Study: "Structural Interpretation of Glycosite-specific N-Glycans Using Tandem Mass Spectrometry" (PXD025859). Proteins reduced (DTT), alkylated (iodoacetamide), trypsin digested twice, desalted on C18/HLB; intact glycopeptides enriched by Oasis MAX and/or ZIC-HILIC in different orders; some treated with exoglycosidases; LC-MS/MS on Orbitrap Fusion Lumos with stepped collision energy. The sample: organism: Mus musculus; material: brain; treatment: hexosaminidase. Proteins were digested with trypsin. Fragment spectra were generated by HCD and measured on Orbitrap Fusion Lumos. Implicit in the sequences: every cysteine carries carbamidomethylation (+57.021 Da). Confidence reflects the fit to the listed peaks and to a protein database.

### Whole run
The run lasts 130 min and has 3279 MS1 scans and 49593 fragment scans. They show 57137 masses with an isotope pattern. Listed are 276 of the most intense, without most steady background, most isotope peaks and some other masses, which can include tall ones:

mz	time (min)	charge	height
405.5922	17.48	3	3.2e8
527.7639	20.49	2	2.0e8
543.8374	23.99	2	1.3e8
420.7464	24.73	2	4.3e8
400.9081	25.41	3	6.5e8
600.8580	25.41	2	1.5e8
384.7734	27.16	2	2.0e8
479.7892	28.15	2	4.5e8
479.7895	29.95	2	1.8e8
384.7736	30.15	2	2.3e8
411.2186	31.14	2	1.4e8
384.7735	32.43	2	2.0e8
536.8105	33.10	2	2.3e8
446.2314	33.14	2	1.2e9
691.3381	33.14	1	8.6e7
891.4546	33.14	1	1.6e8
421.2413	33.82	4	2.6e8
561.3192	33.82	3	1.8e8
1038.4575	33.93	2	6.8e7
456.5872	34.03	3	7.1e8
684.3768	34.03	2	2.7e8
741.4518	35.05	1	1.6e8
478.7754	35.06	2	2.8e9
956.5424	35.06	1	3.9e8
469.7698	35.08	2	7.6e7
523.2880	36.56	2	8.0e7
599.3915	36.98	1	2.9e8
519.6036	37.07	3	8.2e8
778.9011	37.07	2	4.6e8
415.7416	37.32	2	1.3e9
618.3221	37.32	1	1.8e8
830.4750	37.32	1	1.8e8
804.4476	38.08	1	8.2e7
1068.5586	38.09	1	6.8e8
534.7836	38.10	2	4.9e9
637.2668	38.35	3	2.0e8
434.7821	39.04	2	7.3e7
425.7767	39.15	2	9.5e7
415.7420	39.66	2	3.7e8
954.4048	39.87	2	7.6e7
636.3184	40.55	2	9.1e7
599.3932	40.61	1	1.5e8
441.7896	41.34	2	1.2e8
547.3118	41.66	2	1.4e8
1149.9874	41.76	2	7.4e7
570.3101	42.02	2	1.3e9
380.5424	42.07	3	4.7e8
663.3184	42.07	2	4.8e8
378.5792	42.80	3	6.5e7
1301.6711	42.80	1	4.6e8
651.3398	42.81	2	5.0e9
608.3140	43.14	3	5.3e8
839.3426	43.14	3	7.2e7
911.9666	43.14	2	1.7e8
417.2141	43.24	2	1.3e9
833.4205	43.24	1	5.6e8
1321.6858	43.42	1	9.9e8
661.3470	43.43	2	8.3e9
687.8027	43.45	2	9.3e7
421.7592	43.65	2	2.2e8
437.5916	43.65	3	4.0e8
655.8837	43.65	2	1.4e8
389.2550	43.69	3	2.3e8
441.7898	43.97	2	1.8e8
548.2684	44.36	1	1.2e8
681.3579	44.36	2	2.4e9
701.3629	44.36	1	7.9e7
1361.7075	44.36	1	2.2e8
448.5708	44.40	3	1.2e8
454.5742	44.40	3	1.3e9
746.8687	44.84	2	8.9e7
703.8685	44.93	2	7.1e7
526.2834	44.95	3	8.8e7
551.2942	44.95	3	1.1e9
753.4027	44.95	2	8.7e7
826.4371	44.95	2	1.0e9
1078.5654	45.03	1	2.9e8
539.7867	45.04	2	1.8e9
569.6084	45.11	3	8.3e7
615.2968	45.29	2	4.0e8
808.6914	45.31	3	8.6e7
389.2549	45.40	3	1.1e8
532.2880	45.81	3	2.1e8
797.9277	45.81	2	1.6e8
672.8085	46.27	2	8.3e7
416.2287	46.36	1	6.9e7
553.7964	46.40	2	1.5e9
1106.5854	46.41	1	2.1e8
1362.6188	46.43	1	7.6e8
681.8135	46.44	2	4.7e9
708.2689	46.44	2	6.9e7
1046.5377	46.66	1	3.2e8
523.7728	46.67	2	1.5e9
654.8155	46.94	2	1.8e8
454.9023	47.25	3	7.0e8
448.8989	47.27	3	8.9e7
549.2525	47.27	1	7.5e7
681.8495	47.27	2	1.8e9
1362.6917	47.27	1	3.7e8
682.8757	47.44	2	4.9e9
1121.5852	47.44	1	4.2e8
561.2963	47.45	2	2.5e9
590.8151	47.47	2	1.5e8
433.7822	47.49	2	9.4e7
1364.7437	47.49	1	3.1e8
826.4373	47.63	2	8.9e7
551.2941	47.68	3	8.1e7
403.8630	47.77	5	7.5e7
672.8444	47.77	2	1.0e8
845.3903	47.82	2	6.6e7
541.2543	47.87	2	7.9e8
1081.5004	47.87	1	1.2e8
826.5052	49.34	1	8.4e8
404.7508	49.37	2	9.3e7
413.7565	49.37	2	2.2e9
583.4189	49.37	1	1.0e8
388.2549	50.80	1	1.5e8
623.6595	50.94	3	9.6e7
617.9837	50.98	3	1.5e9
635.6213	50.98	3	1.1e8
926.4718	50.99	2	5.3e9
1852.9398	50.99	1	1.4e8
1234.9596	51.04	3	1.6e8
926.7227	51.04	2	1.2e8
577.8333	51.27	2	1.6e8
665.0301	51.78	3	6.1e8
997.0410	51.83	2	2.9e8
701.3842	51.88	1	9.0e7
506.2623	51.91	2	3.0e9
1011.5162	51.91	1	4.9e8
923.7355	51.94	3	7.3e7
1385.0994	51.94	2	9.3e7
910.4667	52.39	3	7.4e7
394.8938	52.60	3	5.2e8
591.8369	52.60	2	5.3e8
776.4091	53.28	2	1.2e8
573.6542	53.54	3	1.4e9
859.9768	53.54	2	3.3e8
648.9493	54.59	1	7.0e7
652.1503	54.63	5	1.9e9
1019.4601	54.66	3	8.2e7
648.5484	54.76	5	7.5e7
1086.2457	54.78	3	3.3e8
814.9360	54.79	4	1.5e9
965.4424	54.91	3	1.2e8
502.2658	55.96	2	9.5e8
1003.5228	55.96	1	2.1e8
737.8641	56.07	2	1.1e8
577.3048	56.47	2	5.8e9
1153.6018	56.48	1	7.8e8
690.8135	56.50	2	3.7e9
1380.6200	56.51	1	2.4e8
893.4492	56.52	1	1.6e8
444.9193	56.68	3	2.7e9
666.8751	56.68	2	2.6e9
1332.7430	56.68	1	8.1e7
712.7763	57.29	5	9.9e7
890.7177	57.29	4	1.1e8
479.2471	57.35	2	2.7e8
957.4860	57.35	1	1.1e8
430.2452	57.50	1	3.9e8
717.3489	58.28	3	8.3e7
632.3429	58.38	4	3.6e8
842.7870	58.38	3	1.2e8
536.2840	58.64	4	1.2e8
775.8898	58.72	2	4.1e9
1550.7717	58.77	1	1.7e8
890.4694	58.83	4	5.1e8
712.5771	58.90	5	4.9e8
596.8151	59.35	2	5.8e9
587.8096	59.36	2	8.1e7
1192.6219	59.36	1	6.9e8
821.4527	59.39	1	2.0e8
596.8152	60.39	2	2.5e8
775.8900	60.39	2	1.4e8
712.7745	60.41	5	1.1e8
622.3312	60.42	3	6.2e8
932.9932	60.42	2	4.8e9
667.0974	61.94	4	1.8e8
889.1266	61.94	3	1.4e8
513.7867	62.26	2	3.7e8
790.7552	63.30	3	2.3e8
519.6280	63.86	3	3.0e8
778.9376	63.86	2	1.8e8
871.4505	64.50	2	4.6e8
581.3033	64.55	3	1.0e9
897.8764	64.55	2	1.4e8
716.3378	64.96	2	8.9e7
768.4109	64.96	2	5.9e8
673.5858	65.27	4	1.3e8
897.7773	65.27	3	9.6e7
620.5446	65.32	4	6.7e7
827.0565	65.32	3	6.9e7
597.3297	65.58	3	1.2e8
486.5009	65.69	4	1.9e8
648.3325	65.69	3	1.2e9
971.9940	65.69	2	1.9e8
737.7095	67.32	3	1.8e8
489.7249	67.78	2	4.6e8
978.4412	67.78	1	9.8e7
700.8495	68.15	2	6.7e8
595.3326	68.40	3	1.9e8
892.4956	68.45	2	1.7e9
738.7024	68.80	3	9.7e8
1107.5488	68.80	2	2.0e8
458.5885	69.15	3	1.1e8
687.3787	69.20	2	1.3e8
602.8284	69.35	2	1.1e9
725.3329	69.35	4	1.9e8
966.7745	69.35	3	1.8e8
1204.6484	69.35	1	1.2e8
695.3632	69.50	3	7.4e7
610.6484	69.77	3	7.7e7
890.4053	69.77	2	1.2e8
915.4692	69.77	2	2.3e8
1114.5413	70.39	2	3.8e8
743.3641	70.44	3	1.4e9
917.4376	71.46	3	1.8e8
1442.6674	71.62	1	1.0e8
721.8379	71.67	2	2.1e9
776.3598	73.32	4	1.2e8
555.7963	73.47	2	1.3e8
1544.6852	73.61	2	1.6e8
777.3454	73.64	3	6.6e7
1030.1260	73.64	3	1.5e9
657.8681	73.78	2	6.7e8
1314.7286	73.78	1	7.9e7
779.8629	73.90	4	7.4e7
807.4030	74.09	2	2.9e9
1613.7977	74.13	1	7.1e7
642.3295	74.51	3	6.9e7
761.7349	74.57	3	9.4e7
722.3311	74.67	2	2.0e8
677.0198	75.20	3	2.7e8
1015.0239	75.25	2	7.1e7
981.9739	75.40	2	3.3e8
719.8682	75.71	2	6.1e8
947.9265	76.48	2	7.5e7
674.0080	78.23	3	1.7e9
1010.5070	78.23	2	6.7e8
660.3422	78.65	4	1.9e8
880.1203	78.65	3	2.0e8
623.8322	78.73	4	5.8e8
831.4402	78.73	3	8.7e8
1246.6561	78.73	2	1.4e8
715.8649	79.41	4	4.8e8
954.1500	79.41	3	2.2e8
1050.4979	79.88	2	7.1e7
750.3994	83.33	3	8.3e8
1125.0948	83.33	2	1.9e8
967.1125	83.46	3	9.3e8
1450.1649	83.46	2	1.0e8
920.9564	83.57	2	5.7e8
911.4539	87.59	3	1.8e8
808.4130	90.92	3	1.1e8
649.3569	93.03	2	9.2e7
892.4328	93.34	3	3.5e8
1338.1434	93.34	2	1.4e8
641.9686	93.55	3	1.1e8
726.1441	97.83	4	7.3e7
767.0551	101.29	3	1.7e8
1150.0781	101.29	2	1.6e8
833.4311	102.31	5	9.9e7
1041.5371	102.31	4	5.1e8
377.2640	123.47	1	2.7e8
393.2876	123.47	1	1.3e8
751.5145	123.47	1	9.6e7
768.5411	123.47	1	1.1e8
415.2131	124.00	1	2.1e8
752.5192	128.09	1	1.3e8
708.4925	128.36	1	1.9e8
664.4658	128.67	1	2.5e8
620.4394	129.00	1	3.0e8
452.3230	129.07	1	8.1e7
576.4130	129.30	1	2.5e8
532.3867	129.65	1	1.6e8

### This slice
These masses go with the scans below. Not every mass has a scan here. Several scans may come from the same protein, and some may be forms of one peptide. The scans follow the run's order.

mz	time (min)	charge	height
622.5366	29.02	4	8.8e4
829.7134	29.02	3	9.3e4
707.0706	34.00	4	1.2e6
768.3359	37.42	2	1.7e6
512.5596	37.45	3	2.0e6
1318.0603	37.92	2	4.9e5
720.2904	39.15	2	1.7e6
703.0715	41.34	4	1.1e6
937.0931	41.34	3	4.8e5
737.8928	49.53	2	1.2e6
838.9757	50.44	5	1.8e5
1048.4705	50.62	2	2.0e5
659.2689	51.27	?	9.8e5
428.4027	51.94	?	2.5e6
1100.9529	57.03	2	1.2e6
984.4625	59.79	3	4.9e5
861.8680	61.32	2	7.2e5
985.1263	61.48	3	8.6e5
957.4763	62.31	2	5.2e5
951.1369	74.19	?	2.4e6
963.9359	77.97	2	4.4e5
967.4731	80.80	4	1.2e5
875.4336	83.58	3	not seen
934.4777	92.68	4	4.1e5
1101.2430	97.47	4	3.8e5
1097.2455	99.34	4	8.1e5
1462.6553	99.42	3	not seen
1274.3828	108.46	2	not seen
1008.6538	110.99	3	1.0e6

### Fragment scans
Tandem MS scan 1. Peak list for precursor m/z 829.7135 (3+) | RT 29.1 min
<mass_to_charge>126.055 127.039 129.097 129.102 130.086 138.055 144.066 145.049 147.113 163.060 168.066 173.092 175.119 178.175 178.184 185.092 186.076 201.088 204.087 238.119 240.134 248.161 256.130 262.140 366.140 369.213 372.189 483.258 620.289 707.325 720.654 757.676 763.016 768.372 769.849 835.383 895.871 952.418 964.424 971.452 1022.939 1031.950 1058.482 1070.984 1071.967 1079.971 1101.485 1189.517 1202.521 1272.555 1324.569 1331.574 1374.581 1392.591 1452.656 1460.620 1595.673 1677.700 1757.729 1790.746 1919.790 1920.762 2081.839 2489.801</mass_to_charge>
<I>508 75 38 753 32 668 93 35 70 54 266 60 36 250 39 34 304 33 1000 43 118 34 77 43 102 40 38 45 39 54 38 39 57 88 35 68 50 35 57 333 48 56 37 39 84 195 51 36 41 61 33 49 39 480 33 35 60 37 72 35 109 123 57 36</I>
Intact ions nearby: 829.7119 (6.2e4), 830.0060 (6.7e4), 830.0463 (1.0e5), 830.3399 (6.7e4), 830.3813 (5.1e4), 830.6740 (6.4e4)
Explained peaks: {"147.113": "y1", "262.140": "y2", "620.289": "y5", "707.325": "y6", "835.383": "y7", "964.424": "y8", "1101.485": "y9", "1202.521": "y10", "1331.574": "y11", "1460.620": "y12", "1790.746": "y15", "895.871": "y15^2", "952.418": "y16^2", "1079.971": "y19^2", "763.016": "y20^3", "201.088": "b2", "129.102": "y1-18", "130.086": "y1-17", "372.189": "y3-18", "1022.939": "y18-17^2", "173.092": "a2"}
Shortlist:
- AEKPSALNSEEETHEQSTEQDK, probability 0.90
From: SPARC-like protein 1 (Sparcl1, P70663)

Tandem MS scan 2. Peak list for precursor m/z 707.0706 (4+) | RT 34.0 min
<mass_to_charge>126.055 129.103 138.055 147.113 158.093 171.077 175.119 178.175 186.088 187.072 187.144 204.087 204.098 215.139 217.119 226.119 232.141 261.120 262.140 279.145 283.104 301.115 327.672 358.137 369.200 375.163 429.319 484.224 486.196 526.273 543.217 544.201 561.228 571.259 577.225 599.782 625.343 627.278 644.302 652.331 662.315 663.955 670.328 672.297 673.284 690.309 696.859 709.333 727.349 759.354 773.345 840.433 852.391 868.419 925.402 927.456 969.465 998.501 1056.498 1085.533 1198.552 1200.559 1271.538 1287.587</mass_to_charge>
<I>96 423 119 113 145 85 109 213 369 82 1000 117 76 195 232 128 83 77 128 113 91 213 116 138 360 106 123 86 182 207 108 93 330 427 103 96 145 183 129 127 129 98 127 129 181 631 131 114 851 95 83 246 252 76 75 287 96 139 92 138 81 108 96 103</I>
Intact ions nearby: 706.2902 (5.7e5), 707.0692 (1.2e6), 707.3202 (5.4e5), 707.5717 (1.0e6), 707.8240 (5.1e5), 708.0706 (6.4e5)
Explained peaks: {"175.119": "y1", "232.141": "y2", "369.200": "y3", "484.224": "y4", "571.259": "y5", "670.328": "y6", "727.349": "y7", "840.433": "y8", "998.501": "y10", "1085.533": "y11", "1200.559": "y12", "1287.587": "y13", "644.302": "y13^2", "215.139": "b2", "158.093": "y1-17", "709.333": "y7-18", "868.419": "b9-18", "969.465": "b10-18", "1056.498": "b11-18", "187.144": "a2"}
Shortlist:
- TITSAHSTSTSTSM[Oxidation]ESDSASLGVSDHGR, probability 0.99
From: Brefeldin A-inhibited guanine nucleotide-exchange protein 3 (Arfgef3, Q3UGY8)

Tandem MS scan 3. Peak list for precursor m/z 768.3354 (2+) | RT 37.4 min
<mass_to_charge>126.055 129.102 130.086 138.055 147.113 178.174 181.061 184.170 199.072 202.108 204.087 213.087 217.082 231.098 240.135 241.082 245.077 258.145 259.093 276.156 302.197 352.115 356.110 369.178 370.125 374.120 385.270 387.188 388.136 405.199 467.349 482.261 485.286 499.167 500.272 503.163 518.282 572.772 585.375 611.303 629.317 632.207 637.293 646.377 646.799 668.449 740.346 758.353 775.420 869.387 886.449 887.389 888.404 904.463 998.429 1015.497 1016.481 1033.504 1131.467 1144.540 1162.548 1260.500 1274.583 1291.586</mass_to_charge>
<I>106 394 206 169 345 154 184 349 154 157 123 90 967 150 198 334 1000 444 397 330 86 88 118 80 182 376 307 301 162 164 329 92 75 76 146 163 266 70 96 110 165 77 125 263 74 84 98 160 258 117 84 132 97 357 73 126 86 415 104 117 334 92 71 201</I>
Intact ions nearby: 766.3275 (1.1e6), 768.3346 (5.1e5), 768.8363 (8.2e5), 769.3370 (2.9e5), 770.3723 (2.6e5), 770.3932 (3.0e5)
Explained peaks: {"147.113": "y1", "276.156": "y2", "405.199": "y3", "518.282": "y4", "646.377": "y5", "775.420": "y6", "904.463": "y7", "1033.504": "y8", "1162.548": "y9", "1291.586": "y10", "245.077": "b2", "374.120": "b3", "503.163": "b4", "632.207": "b5", "1131.467": "b9", "129.102": "y1-18", "130.086": "y1-17", "258.145": "y2-18", "387.188": "y3-18", "500.272": "y4-18", "886.449": "y7-18", "1015.497": "y8-18", "1016.481": "y8-17", "1144.540": "y9-18", "572.772": "y9-18^2", "637.293": "y10-18^2", "356.110": "b3-18", "217.082": "a2", "231.098": "int EE-28", "241.082": "int EE-18", "259.093": "int EE", "370.125": "int EEE-18", "388.136": "int EEE"}
Shortlist:
- DEEEEEEKLEEK, probability 0.99
From: Calnexin (Canx, P35564)

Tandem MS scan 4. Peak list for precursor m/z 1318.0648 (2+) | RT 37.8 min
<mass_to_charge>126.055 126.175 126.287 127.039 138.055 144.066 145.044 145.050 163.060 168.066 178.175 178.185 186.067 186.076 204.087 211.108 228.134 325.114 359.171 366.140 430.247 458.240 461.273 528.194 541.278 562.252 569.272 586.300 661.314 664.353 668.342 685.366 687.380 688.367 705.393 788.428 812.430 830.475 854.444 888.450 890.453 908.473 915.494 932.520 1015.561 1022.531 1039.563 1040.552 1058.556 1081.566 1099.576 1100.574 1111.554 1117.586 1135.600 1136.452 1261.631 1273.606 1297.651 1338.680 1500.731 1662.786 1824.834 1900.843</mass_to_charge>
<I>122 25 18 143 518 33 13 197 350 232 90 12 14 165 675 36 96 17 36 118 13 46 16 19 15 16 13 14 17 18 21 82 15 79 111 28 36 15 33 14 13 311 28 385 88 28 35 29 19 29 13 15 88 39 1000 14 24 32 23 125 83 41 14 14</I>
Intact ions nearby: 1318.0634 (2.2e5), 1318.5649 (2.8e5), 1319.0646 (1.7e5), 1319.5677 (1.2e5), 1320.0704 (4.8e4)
Explained peaks: {"461.273": "y4", "705.393": "y6", "228.134": "b2", "586.300": "b5", "685.366": "b6", "687.380": "y6-18", "688.367": "y6-17", "211.108": "b2-17", "569.272": "b5-17", "668.342": "b6-17", "138.055": "HexNAc fragment oxonium", "144.066": "HexNAc fragment oxonium", "168.066": "HexNAc-2H2O oxonium", "186.076": "HexNAc-H2O oxonium", "204.087": "HexNAc oxonium", "366.140": "HexHexNAc oxonium", "528.194": "Hex2HexNAc oxonium", "932.520": "Y0", "1135.600": "Y1", "1338.680": "Y2", "1500.731": "Y3", "1662.786": "Y4", "1824.834": "Y5", "359.171": "int PFN", "458.240": "int PFNV"}
Shortlist:
- VQPFNVTK carrying about 1703 Da of N-glycan of unsettled composition, probability 0.90
From: Lysosome-associated membrane glycoprotein 2 (Lamp2, P17047)

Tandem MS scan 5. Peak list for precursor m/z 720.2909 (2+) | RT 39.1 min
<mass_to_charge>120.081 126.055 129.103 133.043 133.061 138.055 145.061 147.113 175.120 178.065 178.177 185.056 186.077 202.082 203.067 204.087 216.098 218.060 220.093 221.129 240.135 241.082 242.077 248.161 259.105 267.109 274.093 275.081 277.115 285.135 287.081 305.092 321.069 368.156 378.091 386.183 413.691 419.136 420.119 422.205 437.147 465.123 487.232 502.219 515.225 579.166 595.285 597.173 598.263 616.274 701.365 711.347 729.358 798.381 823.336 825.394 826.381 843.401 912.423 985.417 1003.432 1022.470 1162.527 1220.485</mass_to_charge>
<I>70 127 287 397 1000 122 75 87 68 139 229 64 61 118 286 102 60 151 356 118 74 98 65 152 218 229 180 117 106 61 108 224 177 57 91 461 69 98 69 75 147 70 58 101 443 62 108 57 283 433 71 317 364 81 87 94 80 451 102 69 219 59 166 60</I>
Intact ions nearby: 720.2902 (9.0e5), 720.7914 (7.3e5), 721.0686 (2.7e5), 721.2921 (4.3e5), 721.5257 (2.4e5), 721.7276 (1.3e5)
Explained peaks: {"133.061": "y1", "220.093": "y2", "277.115": "y3", "437.147": "y4", "597.173": "y5", "386.183": "b3", "515.225": "b4", "616.274": "b5", "729.358": "b6", "843.401": "b7", "422.205": "b7^2", "1003.432": "b8", "502.219": "b8^2", "1220.485": "b10", "202.082": "y2-18", "203.067": "y2-17", "259.105": "y3-18", "419.136": "y4-18", "420.119": "y4-17", "579.166": "y5-18", "598.263": "b5-18", "711.347": "b6-18", "825.394": "b7-18", "826.381": "b7-17", "413.691": "b7-17^2", "985.417": "b8-18", "221.129": "a2", "487.232": "a4", "701.365": "a6", "145.061": "int GS", "218.060": "int CG", "267.109": "int HE", "275.081": "int NC", "285.135": "int FH", "287.081": "int CGS-18", "305.092": "int CGS", "321.069": "int CC", "368.156": "int HET", "378.091": "int CCG", "465.123": "int CCGS", "120.081": "immonium F", "133.043": "immonium C(cam)"}
Shortlist:
- TFHETLNCCGSN, probability 0.99
From: CD81 antigen (Cd81, P35762)

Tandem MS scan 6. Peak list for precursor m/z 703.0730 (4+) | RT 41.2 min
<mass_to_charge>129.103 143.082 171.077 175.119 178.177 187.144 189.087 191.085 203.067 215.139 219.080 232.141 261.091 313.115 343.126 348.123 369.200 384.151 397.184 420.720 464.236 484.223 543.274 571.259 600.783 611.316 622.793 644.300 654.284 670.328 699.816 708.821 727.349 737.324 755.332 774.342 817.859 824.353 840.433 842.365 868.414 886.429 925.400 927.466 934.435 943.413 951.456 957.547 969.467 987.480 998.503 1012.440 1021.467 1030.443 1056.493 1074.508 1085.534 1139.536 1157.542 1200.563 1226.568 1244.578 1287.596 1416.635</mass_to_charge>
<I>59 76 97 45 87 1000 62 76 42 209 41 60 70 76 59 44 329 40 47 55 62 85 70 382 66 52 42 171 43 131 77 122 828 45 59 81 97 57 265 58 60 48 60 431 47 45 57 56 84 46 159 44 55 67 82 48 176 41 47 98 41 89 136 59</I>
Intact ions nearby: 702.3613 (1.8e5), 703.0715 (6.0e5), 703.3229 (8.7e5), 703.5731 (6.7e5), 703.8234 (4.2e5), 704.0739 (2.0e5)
Compared with scan 2, the neutral mass is about 15.99 Da lighter. The peaks in common include that scan's y6, y7, y8, y10, y11, y12, y13 and y13^2.
Explained peaks: {"175.119": "y1", "232.141": "y2", "369.200": "y3", "484.223": "y4", "571.259": "y5", "670.328": "y6", "727.349": "y7", "840.433": "y8", "420.720": "y8^2", "927.466": "y9", "464.236": "y9^2", "998.503": "y10", "1085.534": "y11", "543.274": "y11^2", "1200.563": "y12", "600.783": "y12^2", "1287.596": "y13", "644.300": "y13^2", "1416.635": "y14", "708.821": "y14^2", "774.342": "y15^2", "817.859": "y16^2", "215.139": "b2", "611.316": "b6", "886.429": "b9", "987.480": "b10", "1074.508": "b11", "699.816": "y14-18^2", "868.414": "b9-18", "969.467": "b10-18", "1056.493": "b11-18", "1157.542": "b12-18", "1244.578": "b13-18", "622.793": "b13-18^2", "187.144": "a2", "171.077": "int TS-18", "189.087": "int TS", "191.085": "int SM-28", "203.067": "int SD", "219.080": "int SM", "261.091": "int ME", "348.123": "int SME", "397.184": "int TSAH"}
Shortlist:
- TITSAHSTSTSTSMESDSASLGVSDHGR, probability 0.99
From: Brefeldin A-inhibited guanine nucleotide-exchange protein 3 (Arfgef3, Q3UGY8)

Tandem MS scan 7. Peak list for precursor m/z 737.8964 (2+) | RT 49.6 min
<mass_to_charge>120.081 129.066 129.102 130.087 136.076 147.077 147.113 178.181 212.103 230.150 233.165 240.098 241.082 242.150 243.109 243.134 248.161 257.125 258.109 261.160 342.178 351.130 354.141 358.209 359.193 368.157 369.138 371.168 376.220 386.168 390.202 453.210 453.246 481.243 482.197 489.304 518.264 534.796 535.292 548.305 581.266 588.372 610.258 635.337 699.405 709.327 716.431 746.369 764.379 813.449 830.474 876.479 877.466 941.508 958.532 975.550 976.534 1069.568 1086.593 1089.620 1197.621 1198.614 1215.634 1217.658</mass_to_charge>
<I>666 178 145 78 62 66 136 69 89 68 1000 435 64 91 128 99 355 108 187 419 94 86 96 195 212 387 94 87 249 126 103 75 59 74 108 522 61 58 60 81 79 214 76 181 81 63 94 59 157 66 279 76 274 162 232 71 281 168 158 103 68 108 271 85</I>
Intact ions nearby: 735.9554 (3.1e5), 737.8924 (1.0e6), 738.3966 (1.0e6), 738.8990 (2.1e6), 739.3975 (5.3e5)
Explained peaks: {"147.113": "y1", "548.305": "y6", "635.337": "y7", "764.379": "y8", "877.466": "y9", "976.534": "y10", "1089.620": "y11", "258.109": "b2", "386.168": "b3", "129.102": "y1-18", "130.087": "y1-17", "746.369": "y8-18", "240.098": "b2-18", "241.082": "b2-17", "368.157": "b3-18", "369.138": "b3-17", "481.243": "b4-18"}
Shortlist:
- EQQIVIQ[Deamidated]SSGGLSK, probability 0.99
From: Stress-70 protein, mitochondrial (Hspa9, P38647)

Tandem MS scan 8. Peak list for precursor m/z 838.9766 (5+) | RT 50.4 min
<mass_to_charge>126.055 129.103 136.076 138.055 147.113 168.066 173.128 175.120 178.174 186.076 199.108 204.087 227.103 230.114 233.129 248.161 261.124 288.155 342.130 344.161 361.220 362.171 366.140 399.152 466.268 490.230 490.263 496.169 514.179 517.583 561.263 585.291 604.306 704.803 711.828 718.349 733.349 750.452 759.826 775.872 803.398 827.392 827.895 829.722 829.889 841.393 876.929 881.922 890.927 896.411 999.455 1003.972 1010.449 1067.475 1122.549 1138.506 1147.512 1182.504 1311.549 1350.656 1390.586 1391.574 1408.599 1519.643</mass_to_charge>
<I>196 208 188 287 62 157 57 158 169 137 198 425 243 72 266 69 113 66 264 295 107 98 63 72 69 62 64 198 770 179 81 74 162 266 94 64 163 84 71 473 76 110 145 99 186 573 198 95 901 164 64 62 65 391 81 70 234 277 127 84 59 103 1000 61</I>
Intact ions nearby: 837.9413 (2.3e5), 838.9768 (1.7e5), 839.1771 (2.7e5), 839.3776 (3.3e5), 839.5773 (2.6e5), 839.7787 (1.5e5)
Explained peaks: {"175.120": "y1", "361.220": "y3", "490.263": "y4", "604.306": "y5", "733.349": "y6", "896.411": "y7", "1010.449": "y8", "1067.475": "y9", "1182.504": "y10", "1311.549": "y11", "1408.599": "y12", "704.803": "y12^2", "775.872": "b16^2", "517.583": "b16^3", "841.393": "b17^2", "561.263": "b17^3", "890.927": "b18^2", "1003.972": "b20^2", "1147.512": "b23^2", "1390.586": "y12-18", "1391.574": "y12-17", "1519.643": "y13-17", "759.826": "y13-18^2", "881.922": "b18-18^2", "1138.506": "b23-18^2", "199.108": "int PE-28", "227.103": "int PE", "230.114": "int TQ", "233.129": "int PY-28", "261.124": "int PY", "342.130": "int PED", "344.161": "int PYT-18", "362.171": "int PYT", "399.152": "int PEDG", "490.230": "int PYTQ", "514.179": "int PEDGD", "136.076": "immonium Y"}
Shortlist:
- KPGYIHGGAASTTHGDMVPEDGDPYTQPEDGNYENESVR, probability 0.90
From: Dystrobrevin alpha (Dtna, Q9D2N4)

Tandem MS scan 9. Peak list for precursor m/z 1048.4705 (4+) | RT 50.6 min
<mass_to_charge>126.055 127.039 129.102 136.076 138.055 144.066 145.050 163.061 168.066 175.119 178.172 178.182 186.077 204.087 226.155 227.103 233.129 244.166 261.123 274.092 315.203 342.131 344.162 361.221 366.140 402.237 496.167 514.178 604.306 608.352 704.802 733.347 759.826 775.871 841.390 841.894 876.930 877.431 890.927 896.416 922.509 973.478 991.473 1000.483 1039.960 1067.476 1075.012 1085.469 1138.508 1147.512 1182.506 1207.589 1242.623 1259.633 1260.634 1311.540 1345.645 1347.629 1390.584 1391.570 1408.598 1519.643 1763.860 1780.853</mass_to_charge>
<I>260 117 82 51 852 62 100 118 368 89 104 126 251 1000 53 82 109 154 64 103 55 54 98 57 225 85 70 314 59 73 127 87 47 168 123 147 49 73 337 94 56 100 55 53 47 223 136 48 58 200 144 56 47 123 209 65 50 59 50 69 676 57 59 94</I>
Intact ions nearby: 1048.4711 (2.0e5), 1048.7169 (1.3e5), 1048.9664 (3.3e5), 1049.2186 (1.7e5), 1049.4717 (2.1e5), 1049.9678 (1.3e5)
The same neutral mass as scan 8, at another charge and at about the same time. Recurring here: that scan's y5, y6, y7, y9, y10, y11, y12 and y12^2.
Explained peaks: {"175.119": "y1", "361.221": "y3", "604.306": "y5", "733.347": "y6", "896.416": "y7", "1067.476": "y9", "1182.506": "y10", "1311.540": "y11", "1408.598": "y12", "704.802": "y12^2", "226.155": "b2", "775.871": "b16^2", "841.390": "b17^2", "1780.853": "b18", "890.927": "b18^2", "1147.512": "b23^2", "1390.584": "y12-18", "1391.570": "y12-17", "1519.643": "y13-17", "759.826": "y13-18^2", "1138.508": "b23-18^2", "342.131": "int PED", "514.178": "int PEDGD", "136.076": "immonium Y", "841.894": "b17^2+i"}
Shortlist:
- KPGYIHGGAASTTHGDMVPEDGDPYTQPEDGNYENESVR, probability 0.90
From: Dystrobrevin alpha (Dtna, Q9D2N4)

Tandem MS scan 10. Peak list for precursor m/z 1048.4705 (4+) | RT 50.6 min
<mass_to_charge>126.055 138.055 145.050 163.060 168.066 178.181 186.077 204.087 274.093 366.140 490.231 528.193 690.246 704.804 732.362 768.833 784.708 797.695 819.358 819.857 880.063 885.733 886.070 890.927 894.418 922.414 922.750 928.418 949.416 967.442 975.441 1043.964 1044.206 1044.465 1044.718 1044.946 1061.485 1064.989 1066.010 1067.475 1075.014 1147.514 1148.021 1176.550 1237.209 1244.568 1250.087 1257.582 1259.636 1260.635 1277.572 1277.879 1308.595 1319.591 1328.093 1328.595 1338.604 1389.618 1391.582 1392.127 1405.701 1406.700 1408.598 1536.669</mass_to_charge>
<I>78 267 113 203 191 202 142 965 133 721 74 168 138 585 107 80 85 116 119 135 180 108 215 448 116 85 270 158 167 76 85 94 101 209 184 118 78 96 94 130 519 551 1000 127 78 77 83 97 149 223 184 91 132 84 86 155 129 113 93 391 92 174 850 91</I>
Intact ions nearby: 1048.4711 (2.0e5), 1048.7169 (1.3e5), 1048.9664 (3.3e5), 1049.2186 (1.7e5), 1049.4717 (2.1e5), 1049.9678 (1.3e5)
The same precursor as scan 9 and at about the same time. The peaks in common include that scan's b18^2, b23^2, y9, y12 and y12^2.
Explained peaks: {"1067.475": "y9", "1408.598": "y12", "704.804": "y12^2", "1536.669": "y13", "768.833": "y13^2", "819.358": "y14^2", "949.416": "y16^2", "890.927": "b18^2", "1061.485": "b21^2", "1147.514": "b23^2", "797.695": "b24^3", "1277.572": "b25^2", "1328.093": "b26^2", "885.733": "b26^3", "1392.127": "b27^2", "928.418": "b27^3", "1391.582": "y12-17", "1319.591": "b26-17^2", "1043.964": "p-18^4", "1044.206": "p-17^4", "490.231": "int PYTQ", "819.857": "y14^2+i", "886.070": "b26^3+i", "1044.465": "p-17^4+i", "1044.718": "p-17^4+2i", "1148.021": "b23^2+i", "1328.595": "b26^2+i"}
Shortlist:
- KPGYIHGGAASTTHGDMVPEDGDPYTQPEDGNYENESVR, probability 0.60
- something else, probability 0.40
From: Dystrobrevin alpha (Dtna, Q9D2N4), if the peptide is right

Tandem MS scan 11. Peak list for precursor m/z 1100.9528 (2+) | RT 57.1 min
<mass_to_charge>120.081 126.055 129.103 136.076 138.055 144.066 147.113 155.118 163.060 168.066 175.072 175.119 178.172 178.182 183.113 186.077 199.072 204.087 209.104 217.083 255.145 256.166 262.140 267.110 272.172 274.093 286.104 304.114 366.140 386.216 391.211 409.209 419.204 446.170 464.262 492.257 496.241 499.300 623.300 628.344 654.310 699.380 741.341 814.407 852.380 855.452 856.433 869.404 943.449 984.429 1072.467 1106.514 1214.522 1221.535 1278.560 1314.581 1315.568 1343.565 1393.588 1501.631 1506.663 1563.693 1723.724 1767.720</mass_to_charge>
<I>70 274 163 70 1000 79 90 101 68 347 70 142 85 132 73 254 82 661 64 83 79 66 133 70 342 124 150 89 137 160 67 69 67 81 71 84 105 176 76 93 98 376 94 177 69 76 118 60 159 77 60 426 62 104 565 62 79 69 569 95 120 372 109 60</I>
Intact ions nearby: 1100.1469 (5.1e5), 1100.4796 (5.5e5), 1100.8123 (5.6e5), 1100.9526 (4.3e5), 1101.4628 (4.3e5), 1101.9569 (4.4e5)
Explained peaks: {"175.119": "y1", "272.172": "y2", "386.216": "y3", "499.300": "y4", "628.344": "y5", "699.380": "y6", "814.407": "y7", "943.449": "y8", "1106.514": "y9", "1221.535": "y10", "1278.560": "y11", "1393.588": "y12", "1506.663": "y13", "1563.693": "y14", "1723.724": "y15", "175.072": "b2", "304.114": "b3", "255.145": "y2-17", "286.104": "b3-18", "199.072": "int SE-18", "217.083": "int SE", "446.170": "int CGLD", "136.076": "immonium Y"}
Shortlist:
- SSESSCGLDGDYEDAELNPR, probability 0.99
From: Breakpoint cluster region protein (Bcr, Q6PAJ1)

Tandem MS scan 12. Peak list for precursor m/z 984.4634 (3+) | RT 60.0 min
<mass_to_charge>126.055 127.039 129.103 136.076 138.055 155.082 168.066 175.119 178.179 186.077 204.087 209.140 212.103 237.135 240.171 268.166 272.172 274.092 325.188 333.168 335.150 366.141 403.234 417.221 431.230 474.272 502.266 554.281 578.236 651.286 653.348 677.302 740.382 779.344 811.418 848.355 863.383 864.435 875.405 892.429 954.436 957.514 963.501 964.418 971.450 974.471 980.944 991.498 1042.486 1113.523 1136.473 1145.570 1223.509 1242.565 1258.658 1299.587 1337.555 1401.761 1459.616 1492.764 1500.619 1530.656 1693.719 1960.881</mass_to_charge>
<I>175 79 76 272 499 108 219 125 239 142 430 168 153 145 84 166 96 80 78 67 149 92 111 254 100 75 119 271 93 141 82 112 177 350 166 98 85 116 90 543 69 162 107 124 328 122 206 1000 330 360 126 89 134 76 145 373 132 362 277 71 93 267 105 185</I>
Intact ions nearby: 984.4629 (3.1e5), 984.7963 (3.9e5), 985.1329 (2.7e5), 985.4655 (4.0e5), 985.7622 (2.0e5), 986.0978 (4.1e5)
Explained peaks: {"175.119": "y1", "417.221": "y4", "554.281": "y5", "653.348": "y6", "740.382": "y7", "811.418": "y8", "971.450": "y9", "1042.486": "y10", "1113.523": "y11", "1242.565": "y12", "1299.587": "y13", "1459.616": "y14", "1530.656": "y15", "1693.719": "y16", "1960.881": "y19", "980.944": "y19^2", "237.135": "b2", "651.286": "b6", "779.344": "b7", "892.429": "b8", "991.498": "b9", "1145.570": "b11", "1258.658": "b12", "1492.764": "b14", "333.168": "b3-18", "875.405": "b8-17", "974.471": "b9-17", "209.140": "a2", "864.435": "a8", "963.501": "a9", "155.082": "int PG", "268.166": "int PGL", "431.230": "int PGLY", "502.266": "int PGLYA", "136.076": "immonium Y"}
Shortlist:
- HVNGQDQIVPGLYACGEAACASVHGANR, probability 0.99
From: Succinate dehydrogenase [ubiquinone] flavoprotein subunit, mitochondrial (Sdha, Q8K2B3)

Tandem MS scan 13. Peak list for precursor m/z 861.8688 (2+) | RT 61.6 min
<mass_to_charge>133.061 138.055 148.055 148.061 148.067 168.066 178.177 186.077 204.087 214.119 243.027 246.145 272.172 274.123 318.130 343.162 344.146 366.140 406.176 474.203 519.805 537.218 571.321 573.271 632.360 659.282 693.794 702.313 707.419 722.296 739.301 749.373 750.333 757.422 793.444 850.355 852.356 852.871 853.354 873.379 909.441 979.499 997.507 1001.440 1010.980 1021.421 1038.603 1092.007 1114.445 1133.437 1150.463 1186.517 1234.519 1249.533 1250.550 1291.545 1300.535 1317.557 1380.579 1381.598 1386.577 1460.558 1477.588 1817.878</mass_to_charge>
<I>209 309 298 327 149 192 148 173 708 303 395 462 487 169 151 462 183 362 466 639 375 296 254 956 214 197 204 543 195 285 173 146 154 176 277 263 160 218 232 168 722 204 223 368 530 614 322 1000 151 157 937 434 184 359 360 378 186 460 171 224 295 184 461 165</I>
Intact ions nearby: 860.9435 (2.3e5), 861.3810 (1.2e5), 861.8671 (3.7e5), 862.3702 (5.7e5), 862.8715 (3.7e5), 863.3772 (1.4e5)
Explained peaks: {"133.061": "y1", "246.145": "y2", "406.176": "y3", "537.218": "y4", "722.296": "y6", "850.355": "y7", "1021.421": "y9", "1150.463": "y10", "1249.533": "y11", "1380.579": "y12", "214.119": "b2", "343.162": "b3", "474.203": "b4", "573.271": "b5", "702.313": "b6", "873.379": "b8", "1001.440": "b9", "1186.517": "b11", "1317.557": "b12", "1477.588": "b13", "1133.437": "y10-17", "1300.535": "b12-17", "1460.558": "b13-17", "853.354": "p-17^2", "274.123": "int CI"}
Shortlist:
- NVEMVEGNQGQMCIN, probability 0.99
From: Hexokinase-1 (Hk1, P17710)

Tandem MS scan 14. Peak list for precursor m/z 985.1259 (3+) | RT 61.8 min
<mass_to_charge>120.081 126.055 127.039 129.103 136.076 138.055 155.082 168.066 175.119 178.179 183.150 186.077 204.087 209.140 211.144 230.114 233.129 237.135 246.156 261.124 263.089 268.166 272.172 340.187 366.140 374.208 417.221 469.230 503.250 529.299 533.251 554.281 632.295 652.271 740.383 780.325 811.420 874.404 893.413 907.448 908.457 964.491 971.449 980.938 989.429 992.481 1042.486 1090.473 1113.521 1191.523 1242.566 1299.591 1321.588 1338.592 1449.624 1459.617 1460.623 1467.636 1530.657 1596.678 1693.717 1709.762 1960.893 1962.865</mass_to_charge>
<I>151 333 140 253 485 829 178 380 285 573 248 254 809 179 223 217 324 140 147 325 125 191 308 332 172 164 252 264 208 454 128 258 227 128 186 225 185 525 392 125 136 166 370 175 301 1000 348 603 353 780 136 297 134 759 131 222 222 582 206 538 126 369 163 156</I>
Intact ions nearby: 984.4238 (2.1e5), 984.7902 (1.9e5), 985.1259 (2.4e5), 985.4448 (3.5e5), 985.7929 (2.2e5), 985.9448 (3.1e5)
Explained peaks: {"175.119": "y1", "417.221": "y4", "554.281": "y5", "740.383": "y7", "811.420": "y8", "971.449": "y9", "1042.486": "y10", "1113.521": "y11", "1242.566": "y12", "1299.591": "y13", "1459.617": "y14", "1530.657": "y15", "1693.717": "y16", "1960.893": "y19", "980.938": "y19^2", "237.135": "b2", "652.271": "b6", "780.325": "b7", "893.413": "b8", "992.481": "b9", "1191.523": "b23-17^2", "209.140": "a2", "964.491": "a9", "268.166": "int PGL", "136.076": "immonium Y", "1460.623": "y14+i"}
Shortlist:
- HVN[Deamidated]GQDQIVPGLYACGEAACASVHGANR picked at isotope +1, probability 0.90
From: Succinate dehydrogenase [ubiquinone] flavoprotein subunit, mitochondrial (Sdha, Q8K2B3)

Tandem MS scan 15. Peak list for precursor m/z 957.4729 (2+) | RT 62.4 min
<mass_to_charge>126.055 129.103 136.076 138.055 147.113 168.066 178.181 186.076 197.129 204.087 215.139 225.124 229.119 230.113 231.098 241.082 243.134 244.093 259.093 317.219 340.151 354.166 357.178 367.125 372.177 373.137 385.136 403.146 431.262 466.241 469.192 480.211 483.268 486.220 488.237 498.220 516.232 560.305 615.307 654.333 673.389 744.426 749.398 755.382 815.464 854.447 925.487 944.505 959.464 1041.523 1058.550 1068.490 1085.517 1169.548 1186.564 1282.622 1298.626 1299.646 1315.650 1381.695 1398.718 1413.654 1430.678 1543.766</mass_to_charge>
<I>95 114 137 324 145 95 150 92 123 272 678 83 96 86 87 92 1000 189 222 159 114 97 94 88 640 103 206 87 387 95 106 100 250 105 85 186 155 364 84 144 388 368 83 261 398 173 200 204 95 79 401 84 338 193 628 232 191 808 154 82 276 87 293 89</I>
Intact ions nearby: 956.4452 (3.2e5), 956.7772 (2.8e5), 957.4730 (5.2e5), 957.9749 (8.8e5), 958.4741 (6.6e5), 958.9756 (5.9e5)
Explained peaks: {"230.113": "y2", "483.268": "y4", "654.333": "y6", "755.382": "y7", "854.447": "y8", "925.487": "y9", "1085.517": "y10", "1186.564": "y11", "1299.646": "y12", "1398.718": "y13", "403.146": "b4", "516.232": "b5", "615.307": "b6", "466.241": "y4-17", "1068.490": "y10-17", "1169.548": "y11-17", "1282.622": "y12-17", "1381.695": "y13-17", "385.136": "b4-18", "498.220": "b5-18", "1413.654": "b14-18", "488.237": "a5"}
Shortlist:
- EGDTLVLTCAVTGNPRPN, probability 0.99
From: Cell adhesion molecule 4 (Cadm4, Q8R464)

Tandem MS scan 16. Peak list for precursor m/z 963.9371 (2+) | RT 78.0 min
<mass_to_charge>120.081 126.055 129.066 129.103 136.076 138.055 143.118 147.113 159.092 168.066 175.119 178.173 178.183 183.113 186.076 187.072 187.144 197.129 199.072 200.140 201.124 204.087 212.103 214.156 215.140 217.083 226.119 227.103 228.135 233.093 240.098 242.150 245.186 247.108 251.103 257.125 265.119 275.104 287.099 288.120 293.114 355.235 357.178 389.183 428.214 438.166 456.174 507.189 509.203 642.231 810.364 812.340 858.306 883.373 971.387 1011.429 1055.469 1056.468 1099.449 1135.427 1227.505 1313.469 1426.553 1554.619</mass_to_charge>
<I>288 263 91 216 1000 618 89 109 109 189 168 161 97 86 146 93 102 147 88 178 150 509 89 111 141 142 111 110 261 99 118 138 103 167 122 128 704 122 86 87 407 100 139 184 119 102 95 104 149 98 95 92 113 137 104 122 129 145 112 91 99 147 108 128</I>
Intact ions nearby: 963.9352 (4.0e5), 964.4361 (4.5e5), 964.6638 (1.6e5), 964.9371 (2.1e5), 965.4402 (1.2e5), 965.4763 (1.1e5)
Explained peaks: {"245.186": "y2", "293.114": "b2", "456.174": "b3", "858.306": "b7", "1313.469": "b11", "1426.553": "b12", "1554.619": "b13", "355.235": "y3-18", "275.104": "b2-18", "438.166": "b3-18", "1135.427": "b10-18", "265.119": "a2", "288.120": "int SEA", "136.076": "immonium Y"}
Shortlist:
- EYYSEADASHCIQQIL, probability 0.85
- something else, probability 0.15
From: Calcium/calmodulin-dependent protein kinase type II subunit beta (Camk2b, P28652) (or a close relative)

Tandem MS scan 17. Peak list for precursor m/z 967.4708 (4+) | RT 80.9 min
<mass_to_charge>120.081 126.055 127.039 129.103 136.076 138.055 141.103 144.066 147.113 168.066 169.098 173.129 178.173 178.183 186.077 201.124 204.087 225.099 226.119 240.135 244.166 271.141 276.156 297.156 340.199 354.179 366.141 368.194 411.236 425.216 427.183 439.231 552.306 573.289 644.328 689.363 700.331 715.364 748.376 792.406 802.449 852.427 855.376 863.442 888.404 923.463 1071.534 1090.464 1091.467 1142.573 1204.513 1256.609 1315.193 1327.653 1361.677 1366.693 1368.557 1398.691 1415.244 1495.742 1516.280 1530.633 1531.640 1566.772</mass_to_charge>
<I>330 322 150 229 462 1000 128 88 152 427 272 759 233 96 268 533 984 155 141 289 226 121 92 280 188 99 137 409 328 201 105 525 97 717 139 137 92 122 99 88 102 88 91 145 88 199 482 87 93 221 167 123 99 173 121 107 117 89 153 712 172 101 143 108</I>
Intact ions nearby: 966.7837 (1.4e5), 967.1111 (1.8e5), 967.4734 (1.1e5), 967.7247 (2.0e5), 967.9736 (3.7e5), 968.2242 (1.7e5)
Explained peaks: -
Shortlist: unassigned

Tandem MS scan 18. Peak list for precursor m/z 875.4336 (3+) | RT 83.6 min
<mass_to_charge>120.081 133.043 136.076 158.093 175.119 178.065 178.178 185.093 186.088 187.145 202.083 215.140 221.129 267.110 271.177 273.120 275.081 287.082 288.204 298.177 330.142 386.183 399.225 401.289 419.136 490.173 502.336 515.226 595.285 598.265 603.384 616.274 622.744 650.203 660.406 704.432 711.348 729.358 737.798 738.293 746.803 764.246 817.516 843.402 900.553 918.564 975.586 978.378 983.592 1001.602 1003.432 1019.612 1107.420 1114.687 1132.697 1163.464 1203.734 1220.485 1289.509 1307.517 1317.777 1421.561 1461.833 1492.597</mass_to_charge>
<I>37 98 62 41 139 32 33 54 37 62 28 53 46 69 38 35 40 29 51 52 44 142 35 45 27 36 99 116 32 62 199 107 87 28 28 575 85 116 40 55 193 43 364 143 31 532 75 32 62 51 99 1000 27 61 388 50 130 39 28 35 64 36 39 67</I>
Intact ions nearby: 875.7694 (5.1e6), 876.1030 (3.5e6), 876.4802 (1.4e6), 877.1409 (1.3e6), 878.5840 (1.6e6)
Relative to scan 5, the neutral mass is about 1184.71 Da heavier. Recurring here: that scan's b3, b4, b5, b6, b7, b8 and b10. Shifted by that mass: scan 5's y1 to 1317.777 (y12 here), y3 to 1461.833 (y14 here).
Explained peaks: {"175.119": "y1", "288.204": "y2", "401.289": "y3", "502.336": "y4", "603.384": "y5", "704.432": "y6", "817.516": "y7", "918.564": "y8", "1019.612": "y9", "1132.697": "y10", "1203.734": "y11", "1317.777": "y12", "1461.833": "y14", "386.183": "b3", "515.226": "b4", "616.274": "b5", "729.358": "b6", "843.402": "b7", "1003.432": "b8", "1163.464": "b9", "1220.485": "b10", "1307.517": "b11", "1421.561": "b12", "1492.597": "b13", "746.803": "b13^2", "158.093": "y1-17", "271.177": "y2-17", "900.553": "y8-18", "1001.602": "y9-18", "1114.687": "y10-18", "598.265": "b5-18", "711.348": "b6-18", "1289.509": "b11-18", "737.798": "b13-18^2", "738.293": "b13-17^2", "221.129": "a2", "186.088": "int NA", "187.145": "int TL-28", "202.083": "int SN", "215.140": "int TL", "267.110": "int HE", "273.120": "int SNA", "275.081": "int NC", "330.142": "int GSNA", "419.136": "int CGSN", "120.081": "immonium F", "133.043": "immonium C(cam)"}
Shortlist:
- TFHETLNCCGSNALTTLTTTILR, probability 0.99
From: CD81 antigen (Cd81, P35762)

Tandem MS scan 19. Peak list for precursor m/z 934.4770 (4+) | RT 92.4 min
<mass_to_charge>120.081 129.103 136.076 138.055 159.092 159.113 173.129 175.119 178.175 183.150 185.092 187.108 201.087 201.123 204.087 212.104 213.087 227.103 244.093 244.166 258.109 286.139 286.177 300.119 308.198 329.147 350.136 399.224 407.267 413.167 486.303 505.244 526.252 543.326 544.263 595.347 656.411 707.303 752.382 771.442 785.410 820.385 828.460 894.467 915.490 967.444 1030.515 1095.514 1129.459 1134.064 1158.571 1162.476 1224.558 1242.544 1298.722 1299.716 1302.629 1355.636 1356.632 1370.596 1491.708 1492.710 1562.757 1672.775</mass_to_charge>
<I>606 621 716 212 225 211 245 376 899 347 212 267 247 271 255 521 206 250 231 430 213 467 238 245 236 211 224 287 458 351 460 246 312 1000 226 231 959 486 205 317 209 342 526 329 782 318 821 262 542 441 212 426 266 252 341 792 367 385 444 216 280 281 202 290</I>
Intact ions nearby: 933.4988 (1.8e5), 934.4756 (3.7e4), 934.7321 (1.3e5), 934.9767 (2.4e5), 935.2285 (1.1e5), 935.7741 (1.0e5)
Explained peaks: {"175.119": "y1", "486.303": "y4", "543.326": "y5", "656.411": "y6", "771.442": "y7", "828.460": "y8", "915.490": "y9", "1030.515": "y10", "1158.571": "y11", "1302.629": "y13", "1672.775": "y17", "1134.064": "y23^2", "544.263": "b5", "785.410": "b7", "1356.632": "y14-17", "213.087": "b2-18", "413.167": "b4-18", "526.252": "b5-18", "244.093": "int DAG", "286.139": "int STP", "300.119": "int PSD", "308.198": "int PPL", "407.267": "int PPLV", "595.347": "int PPLVST"}
Shortlist:
- ETEALLQSIGISPEPPLVSTPSDAGSQDSGDLGPLTR, probability 0.90
From: Cytoplasmic dynein 1 intermediate chain 1 (Dync1i1, Q3TYJ3)

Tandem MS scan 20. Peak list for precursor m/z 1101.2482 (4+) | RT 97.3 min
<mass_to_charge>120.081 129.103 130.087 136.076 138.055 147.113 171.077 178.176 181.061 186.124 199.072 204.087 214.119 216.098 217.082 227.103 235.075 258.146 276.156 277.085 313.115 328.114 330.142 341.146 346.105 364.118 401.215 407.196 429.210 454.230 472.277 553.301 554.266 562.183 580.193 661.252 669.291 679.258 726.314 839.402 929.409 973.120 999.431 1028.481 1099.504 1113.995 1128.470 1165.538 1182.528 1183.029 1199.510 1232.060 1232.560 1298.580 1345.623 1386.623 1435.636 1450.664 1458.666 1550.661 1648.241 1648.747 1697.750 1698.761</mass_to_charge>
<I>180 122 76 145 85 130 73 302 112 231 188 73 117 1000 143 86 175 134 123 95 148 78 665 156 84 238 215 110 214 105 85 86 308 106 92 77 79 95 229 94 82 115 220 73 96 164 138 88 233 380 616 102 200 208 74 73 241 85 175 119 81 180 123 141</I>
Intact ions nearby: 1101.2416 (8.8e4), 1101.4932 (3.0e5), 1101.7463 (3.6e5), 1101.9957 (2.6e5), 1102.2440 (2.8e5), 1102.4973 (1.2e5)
Explained peaks: {"147.113": "y1", "276.156": "y2", "407.196": "y3", "554.266": "y4", "669.291": "y5", "726.314": "y6", "839.402": "y7", "999.431": "y8", "1128.470": "y9", "1199.510": "y10", "1298.580": "y11", "1435.636": "y12", "1550.661": "y13", "1113.995": "y20^2", "1182.528": "y21^2", "1232.060": "y22^2", "1345.623": "y24^2", "1458.666": "y26^2", "1648.241": "y29^2", "216.098": "b2", "330.142": "b3", "429.210": "b4", "129.103": "y1-18", "130.087": "y1-17", "258.146": "y2-18", "199.072": "b2-17", "313.115": "b3-17", "401.215": "a4", "186.124": "int NV-28", "214.119": "int NV", "217.082": "int ES", "227.103": "int PE", "235.075": "int SM[Oxidation]", "277.085": "int M[Oxidation]E", "341.146": "int PEN", "346.105": "int SM[Oxidation]E-18", "364.118": "int SM[Oxidation]E", "454.230": "int PENI", "553.301": "int PENIV", "120.081": "immonium F", "136.076": "immonium Y", "1183.029": "y21^2+i", "1232.560": "y22^2+i", "1648.747": "y29^2+i"}
Shortlist:
- SQNVSM[Oxidation]ESEVYDTPENIVHGSGSQLFDHVAECLGDFMEK, probability 0.90
From: Hexokinase-1 (Hk1, P17710)

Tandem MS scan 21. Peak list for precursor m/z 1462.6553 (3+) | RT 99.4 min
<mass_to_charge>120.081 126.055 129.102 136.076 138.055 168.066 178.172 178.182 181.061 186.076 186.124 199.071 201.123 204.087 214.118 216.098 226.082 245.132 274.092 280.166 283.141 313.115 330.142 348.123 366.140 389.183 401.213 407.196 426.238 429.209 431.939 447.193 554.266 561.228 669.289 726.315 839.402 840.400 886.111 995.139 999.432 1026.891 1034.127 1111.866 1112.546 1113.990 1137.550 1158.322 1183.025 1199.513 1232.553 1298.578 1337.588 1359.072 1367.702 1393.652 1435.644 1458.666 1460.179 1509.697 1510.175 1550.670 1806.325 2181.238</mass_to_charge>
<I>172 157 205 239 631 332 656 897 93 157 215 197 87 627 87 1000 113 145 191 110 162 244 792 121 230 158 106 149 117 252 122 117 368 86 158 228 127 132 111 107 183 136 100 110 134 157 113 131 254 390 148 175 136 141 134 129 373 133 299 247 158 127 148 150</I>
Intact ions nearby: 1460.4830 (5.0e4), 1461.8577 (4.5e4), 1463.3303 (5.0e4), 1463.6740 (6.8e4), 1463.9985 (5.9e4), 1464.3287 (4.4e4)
Relative to scan 20, the neutral mass is about 16.02 Da lighter. Recurring here: that scan's y7, y8, y10, y11, y12, y13, y20^2 and y26^2.
Explained peaks: {"407.196": "y3", "554.266": "y4", "669.289": "y5", "726.315": "y6", "839.402": "y7", "999.432": "y8", "1199.513": "y10", "1298.578": "y11", "1435.644": "y12", "1550.670": "y13", "1113.990": "y20^2", "1458.666": "y26^2", "216.098": "b2", "330.142": "b3", "429.209": "b4", "129.102": "y1-18", "389.183": "y3-18", "199.071": "b2-17", "313.115": "b3-17", "401.213": "a4", "348.123": "int SME", "447.193": "int VSME", "120.081": "immonium F", "136.076": "immonium Y", "840.400": "y7+i"}
Shortlist:
- SQNVSMESEVYDTPENIVHGSGSQLFDHVAECLGDFMEK, probability 0.90
From: Hexokinase-1 (Hk1, P17710)

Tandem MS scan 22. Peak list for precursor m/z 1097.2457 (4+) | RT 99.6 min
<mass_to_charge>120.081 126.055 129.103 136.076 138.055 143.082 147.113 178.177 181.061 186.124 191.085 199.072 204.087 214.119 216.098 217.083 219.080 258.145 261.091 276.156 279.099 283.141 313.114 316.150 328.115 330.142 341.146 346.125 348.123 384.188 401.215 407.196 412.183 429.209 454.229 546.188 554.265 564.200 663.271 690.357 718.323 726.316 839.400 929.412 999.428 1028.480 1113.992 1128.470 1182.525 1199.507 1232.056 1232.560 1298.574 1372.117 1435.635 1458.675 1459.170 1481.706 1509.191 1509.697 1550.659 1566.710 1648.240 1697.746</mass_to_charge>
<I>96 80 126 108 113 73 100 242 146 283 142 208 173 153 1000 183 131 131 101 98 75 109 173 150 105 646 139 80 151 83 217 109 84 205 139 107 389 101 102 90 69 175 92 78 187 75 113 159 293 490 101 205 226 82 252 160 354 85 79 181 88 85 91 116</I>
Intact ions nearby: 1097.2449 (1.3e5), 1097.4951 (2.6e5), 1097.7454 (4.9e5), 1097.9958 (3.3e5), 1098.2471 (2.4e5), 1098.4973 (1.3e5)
The same neutral mass as scan 21, at another charge and at about the same time. Recurring here: that scan's y7, y8, y10, y11, y12, y13, y20^2 and y26^2.
Explained peaks: {"147.113": "y1", "276.156": "y2", "407.196": "y3", "554.265": "y4", "726.316": "y6", "839.400": "y7", "999.428": "y8", "1128.470": "y9", "1199.507": "y10", "1298.574": "y11", "1435.635": "y12", "718.323": "y12^2", "1550.659": "y13", "1697.746": "y14", "1113.992": "y20^2", "1182.525": "y21^2", "1232.056": "y22^2", "1458.675": "y26^2", "1509.191": "y27^2", "1566.710": "y28^2", "1648.240": "y29^2", "216.098": "b2", "330.142": "b3", "429.209": "b4", "129.103": "y1-18", "258.145": "y2-18", "199.072": "b2-17", "313.114": "b3-17", "412.183": "b4-17", "401.215": "a4", "186.124": "int NV-28", "191.085": "int SM-28", "214.119": "int NV", "217.083": "int ES", "219.080": "int SM", "261.091": "int ME", "279.099": "int YD", "316.150": "int SEV", "328.115": "int ESE-18", "341.146": "int PEN", "346.125": "int ESE", "348.123": "int SME", "454.229": "int PENI", "690.357": "int PENIVH", "120.081": "immonium F", "136.076": "immonium Y", "1232.560": "y22^2+i", "1459.170": "y26^2+i", "1509.697": "y27^2+i"}
Shortlist:
- SQNVSMESEVYDTPENIVHGSGSQLFDHVAECLGDFMEK, probability 0.99
From: Hexokinase-1 (Hk1, P17710)

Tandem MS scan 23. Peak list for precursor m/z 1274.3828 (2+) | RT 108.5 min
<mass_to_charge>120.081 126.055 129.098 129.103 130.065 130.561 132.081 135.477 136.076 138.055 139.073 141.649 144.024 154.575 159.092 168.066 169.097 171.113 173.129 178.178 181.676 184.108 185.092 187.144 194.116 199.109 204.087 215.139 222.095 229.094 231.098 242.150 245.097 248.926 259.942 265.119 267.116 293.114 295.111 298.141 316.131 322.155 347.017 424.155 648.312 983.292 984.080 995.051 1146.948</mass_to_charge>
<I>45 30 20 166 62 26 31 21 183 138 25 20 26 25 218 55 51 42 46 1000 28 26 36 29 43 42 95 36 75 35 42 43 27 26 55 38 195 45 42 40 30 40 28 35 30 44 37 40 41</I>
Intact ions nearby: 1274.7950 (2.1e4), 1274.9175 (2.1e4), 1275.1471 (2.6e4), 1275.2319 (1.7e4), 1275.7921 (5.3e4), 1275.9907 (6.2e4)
Explained peaks: -
Shortlist: unassigned

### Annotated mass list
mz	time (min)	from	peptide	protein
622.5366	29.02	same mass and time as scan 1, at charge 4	AEKPSALNSEEETHEQSTEQDK	Sparcl1
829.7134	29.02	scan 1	AEKPSALNSEEETHEQSTEQDK	Sparcl1
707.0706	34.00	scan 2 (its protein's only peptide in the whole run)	TITSAHSTSTSTSM[Oxidation]ESDSASLGVSDHGR	Arfgef3 (rests on one peptide)
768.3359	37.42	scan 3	DEEEEEEKLEEK	Canx
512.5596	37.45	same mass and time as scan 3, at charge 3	DEEEEEEKLEEK	Canx
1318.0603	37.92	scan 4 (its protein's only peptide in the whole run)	VQPFNVTK, glycosylated (about 1703 Da of glycan, composition uncertain)	Lamp2 (rests on one peptide)
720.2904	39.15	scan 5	TFHETLNCCGSN	Cd81
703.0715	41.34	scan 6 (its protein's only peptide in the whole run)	TITSAHSTSTSTSMESDSASLGVSDHGR	Arfgef3 (rests on one peptide)
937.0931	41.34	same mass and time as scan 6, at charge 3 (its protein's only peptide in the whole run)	TITSAHSTSTSTSMESDSASLGVSDHGR	Arfgef3 (rests on one peptide)
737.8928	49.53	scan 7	EQQIVIQ[Deamidated]SSGGLSK	Hspa9
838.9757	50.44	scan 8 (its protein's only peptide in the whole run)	KPGYIHGGAASTTHGDMVPEDGDPYTQPEDGNYENESVR	Dtna (rests on one peptide)
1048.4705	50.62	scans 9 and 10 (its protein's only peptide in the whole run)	KPGYIHGGAASTTHGDMVPEDGDPYTQPEDGNYENESVR	Dtna (rests on one peptide)
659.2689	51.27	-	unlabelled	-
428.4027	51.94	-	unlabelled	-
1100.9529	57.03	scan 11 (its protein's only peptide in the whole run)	SSESSCGLDGDYEDAELNPR	Bcr (rests on one peptide)
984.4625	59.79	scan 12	HVNGQDQIVPGLYACGEAACASVHGANR	Sdha
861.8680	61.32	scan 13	NVEMVEGNQGQMCIN	Hk1
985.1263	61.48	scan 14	HVN[Deamidated]GQDQIVPGLYACGEAACASVHGANR picked at isotope +1	Sdha
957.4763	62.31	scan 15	EGDTLVLTCAVTGNPRPN	Cadm4
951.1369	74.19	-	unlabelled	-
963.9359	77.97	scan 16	EYYSEADASHCIQQIL	Camk2b (or a close relative)
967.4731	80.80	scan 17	unlabelled	-
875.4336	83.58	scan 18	TFHETLNCCGSNALTTLTTTILR	Cd81
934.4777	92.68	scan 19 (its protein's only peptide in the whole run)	ETEALLQSIGISPEPPLVSTPSDAGSQDSGDLGPLTR	Dync1i1 (rests on one peptide)
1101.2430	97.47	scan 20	SQNVSM[Oxidation]ESEVYDTPENIVHGSGSQLFDHVAECLGDFMEK	Hk1
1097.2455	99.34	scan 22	SQNVSMESEVYDTPENIVHGSGSQLFDHVAECLGDFMEK	Hk1
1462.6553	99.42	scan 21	SQNVSMESEVYDTPENIVHGSGSQLFDHVAECLGDFMEK	Hk1
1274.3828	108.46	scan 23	unlabelled	-
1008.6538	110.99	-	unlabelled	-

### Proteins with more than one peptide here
- Scans 5 and 18: 2 peptides of CD81 antigen (Cd81, P35762). These scans cover residues 149-171 of its 236 residues.
- Scans 13, 20, 21 and 22: 2 peptides of Hexokinase-1 (Hk1, P17710). These scans cover residues 158-196 and 748-762 of its 974 residues.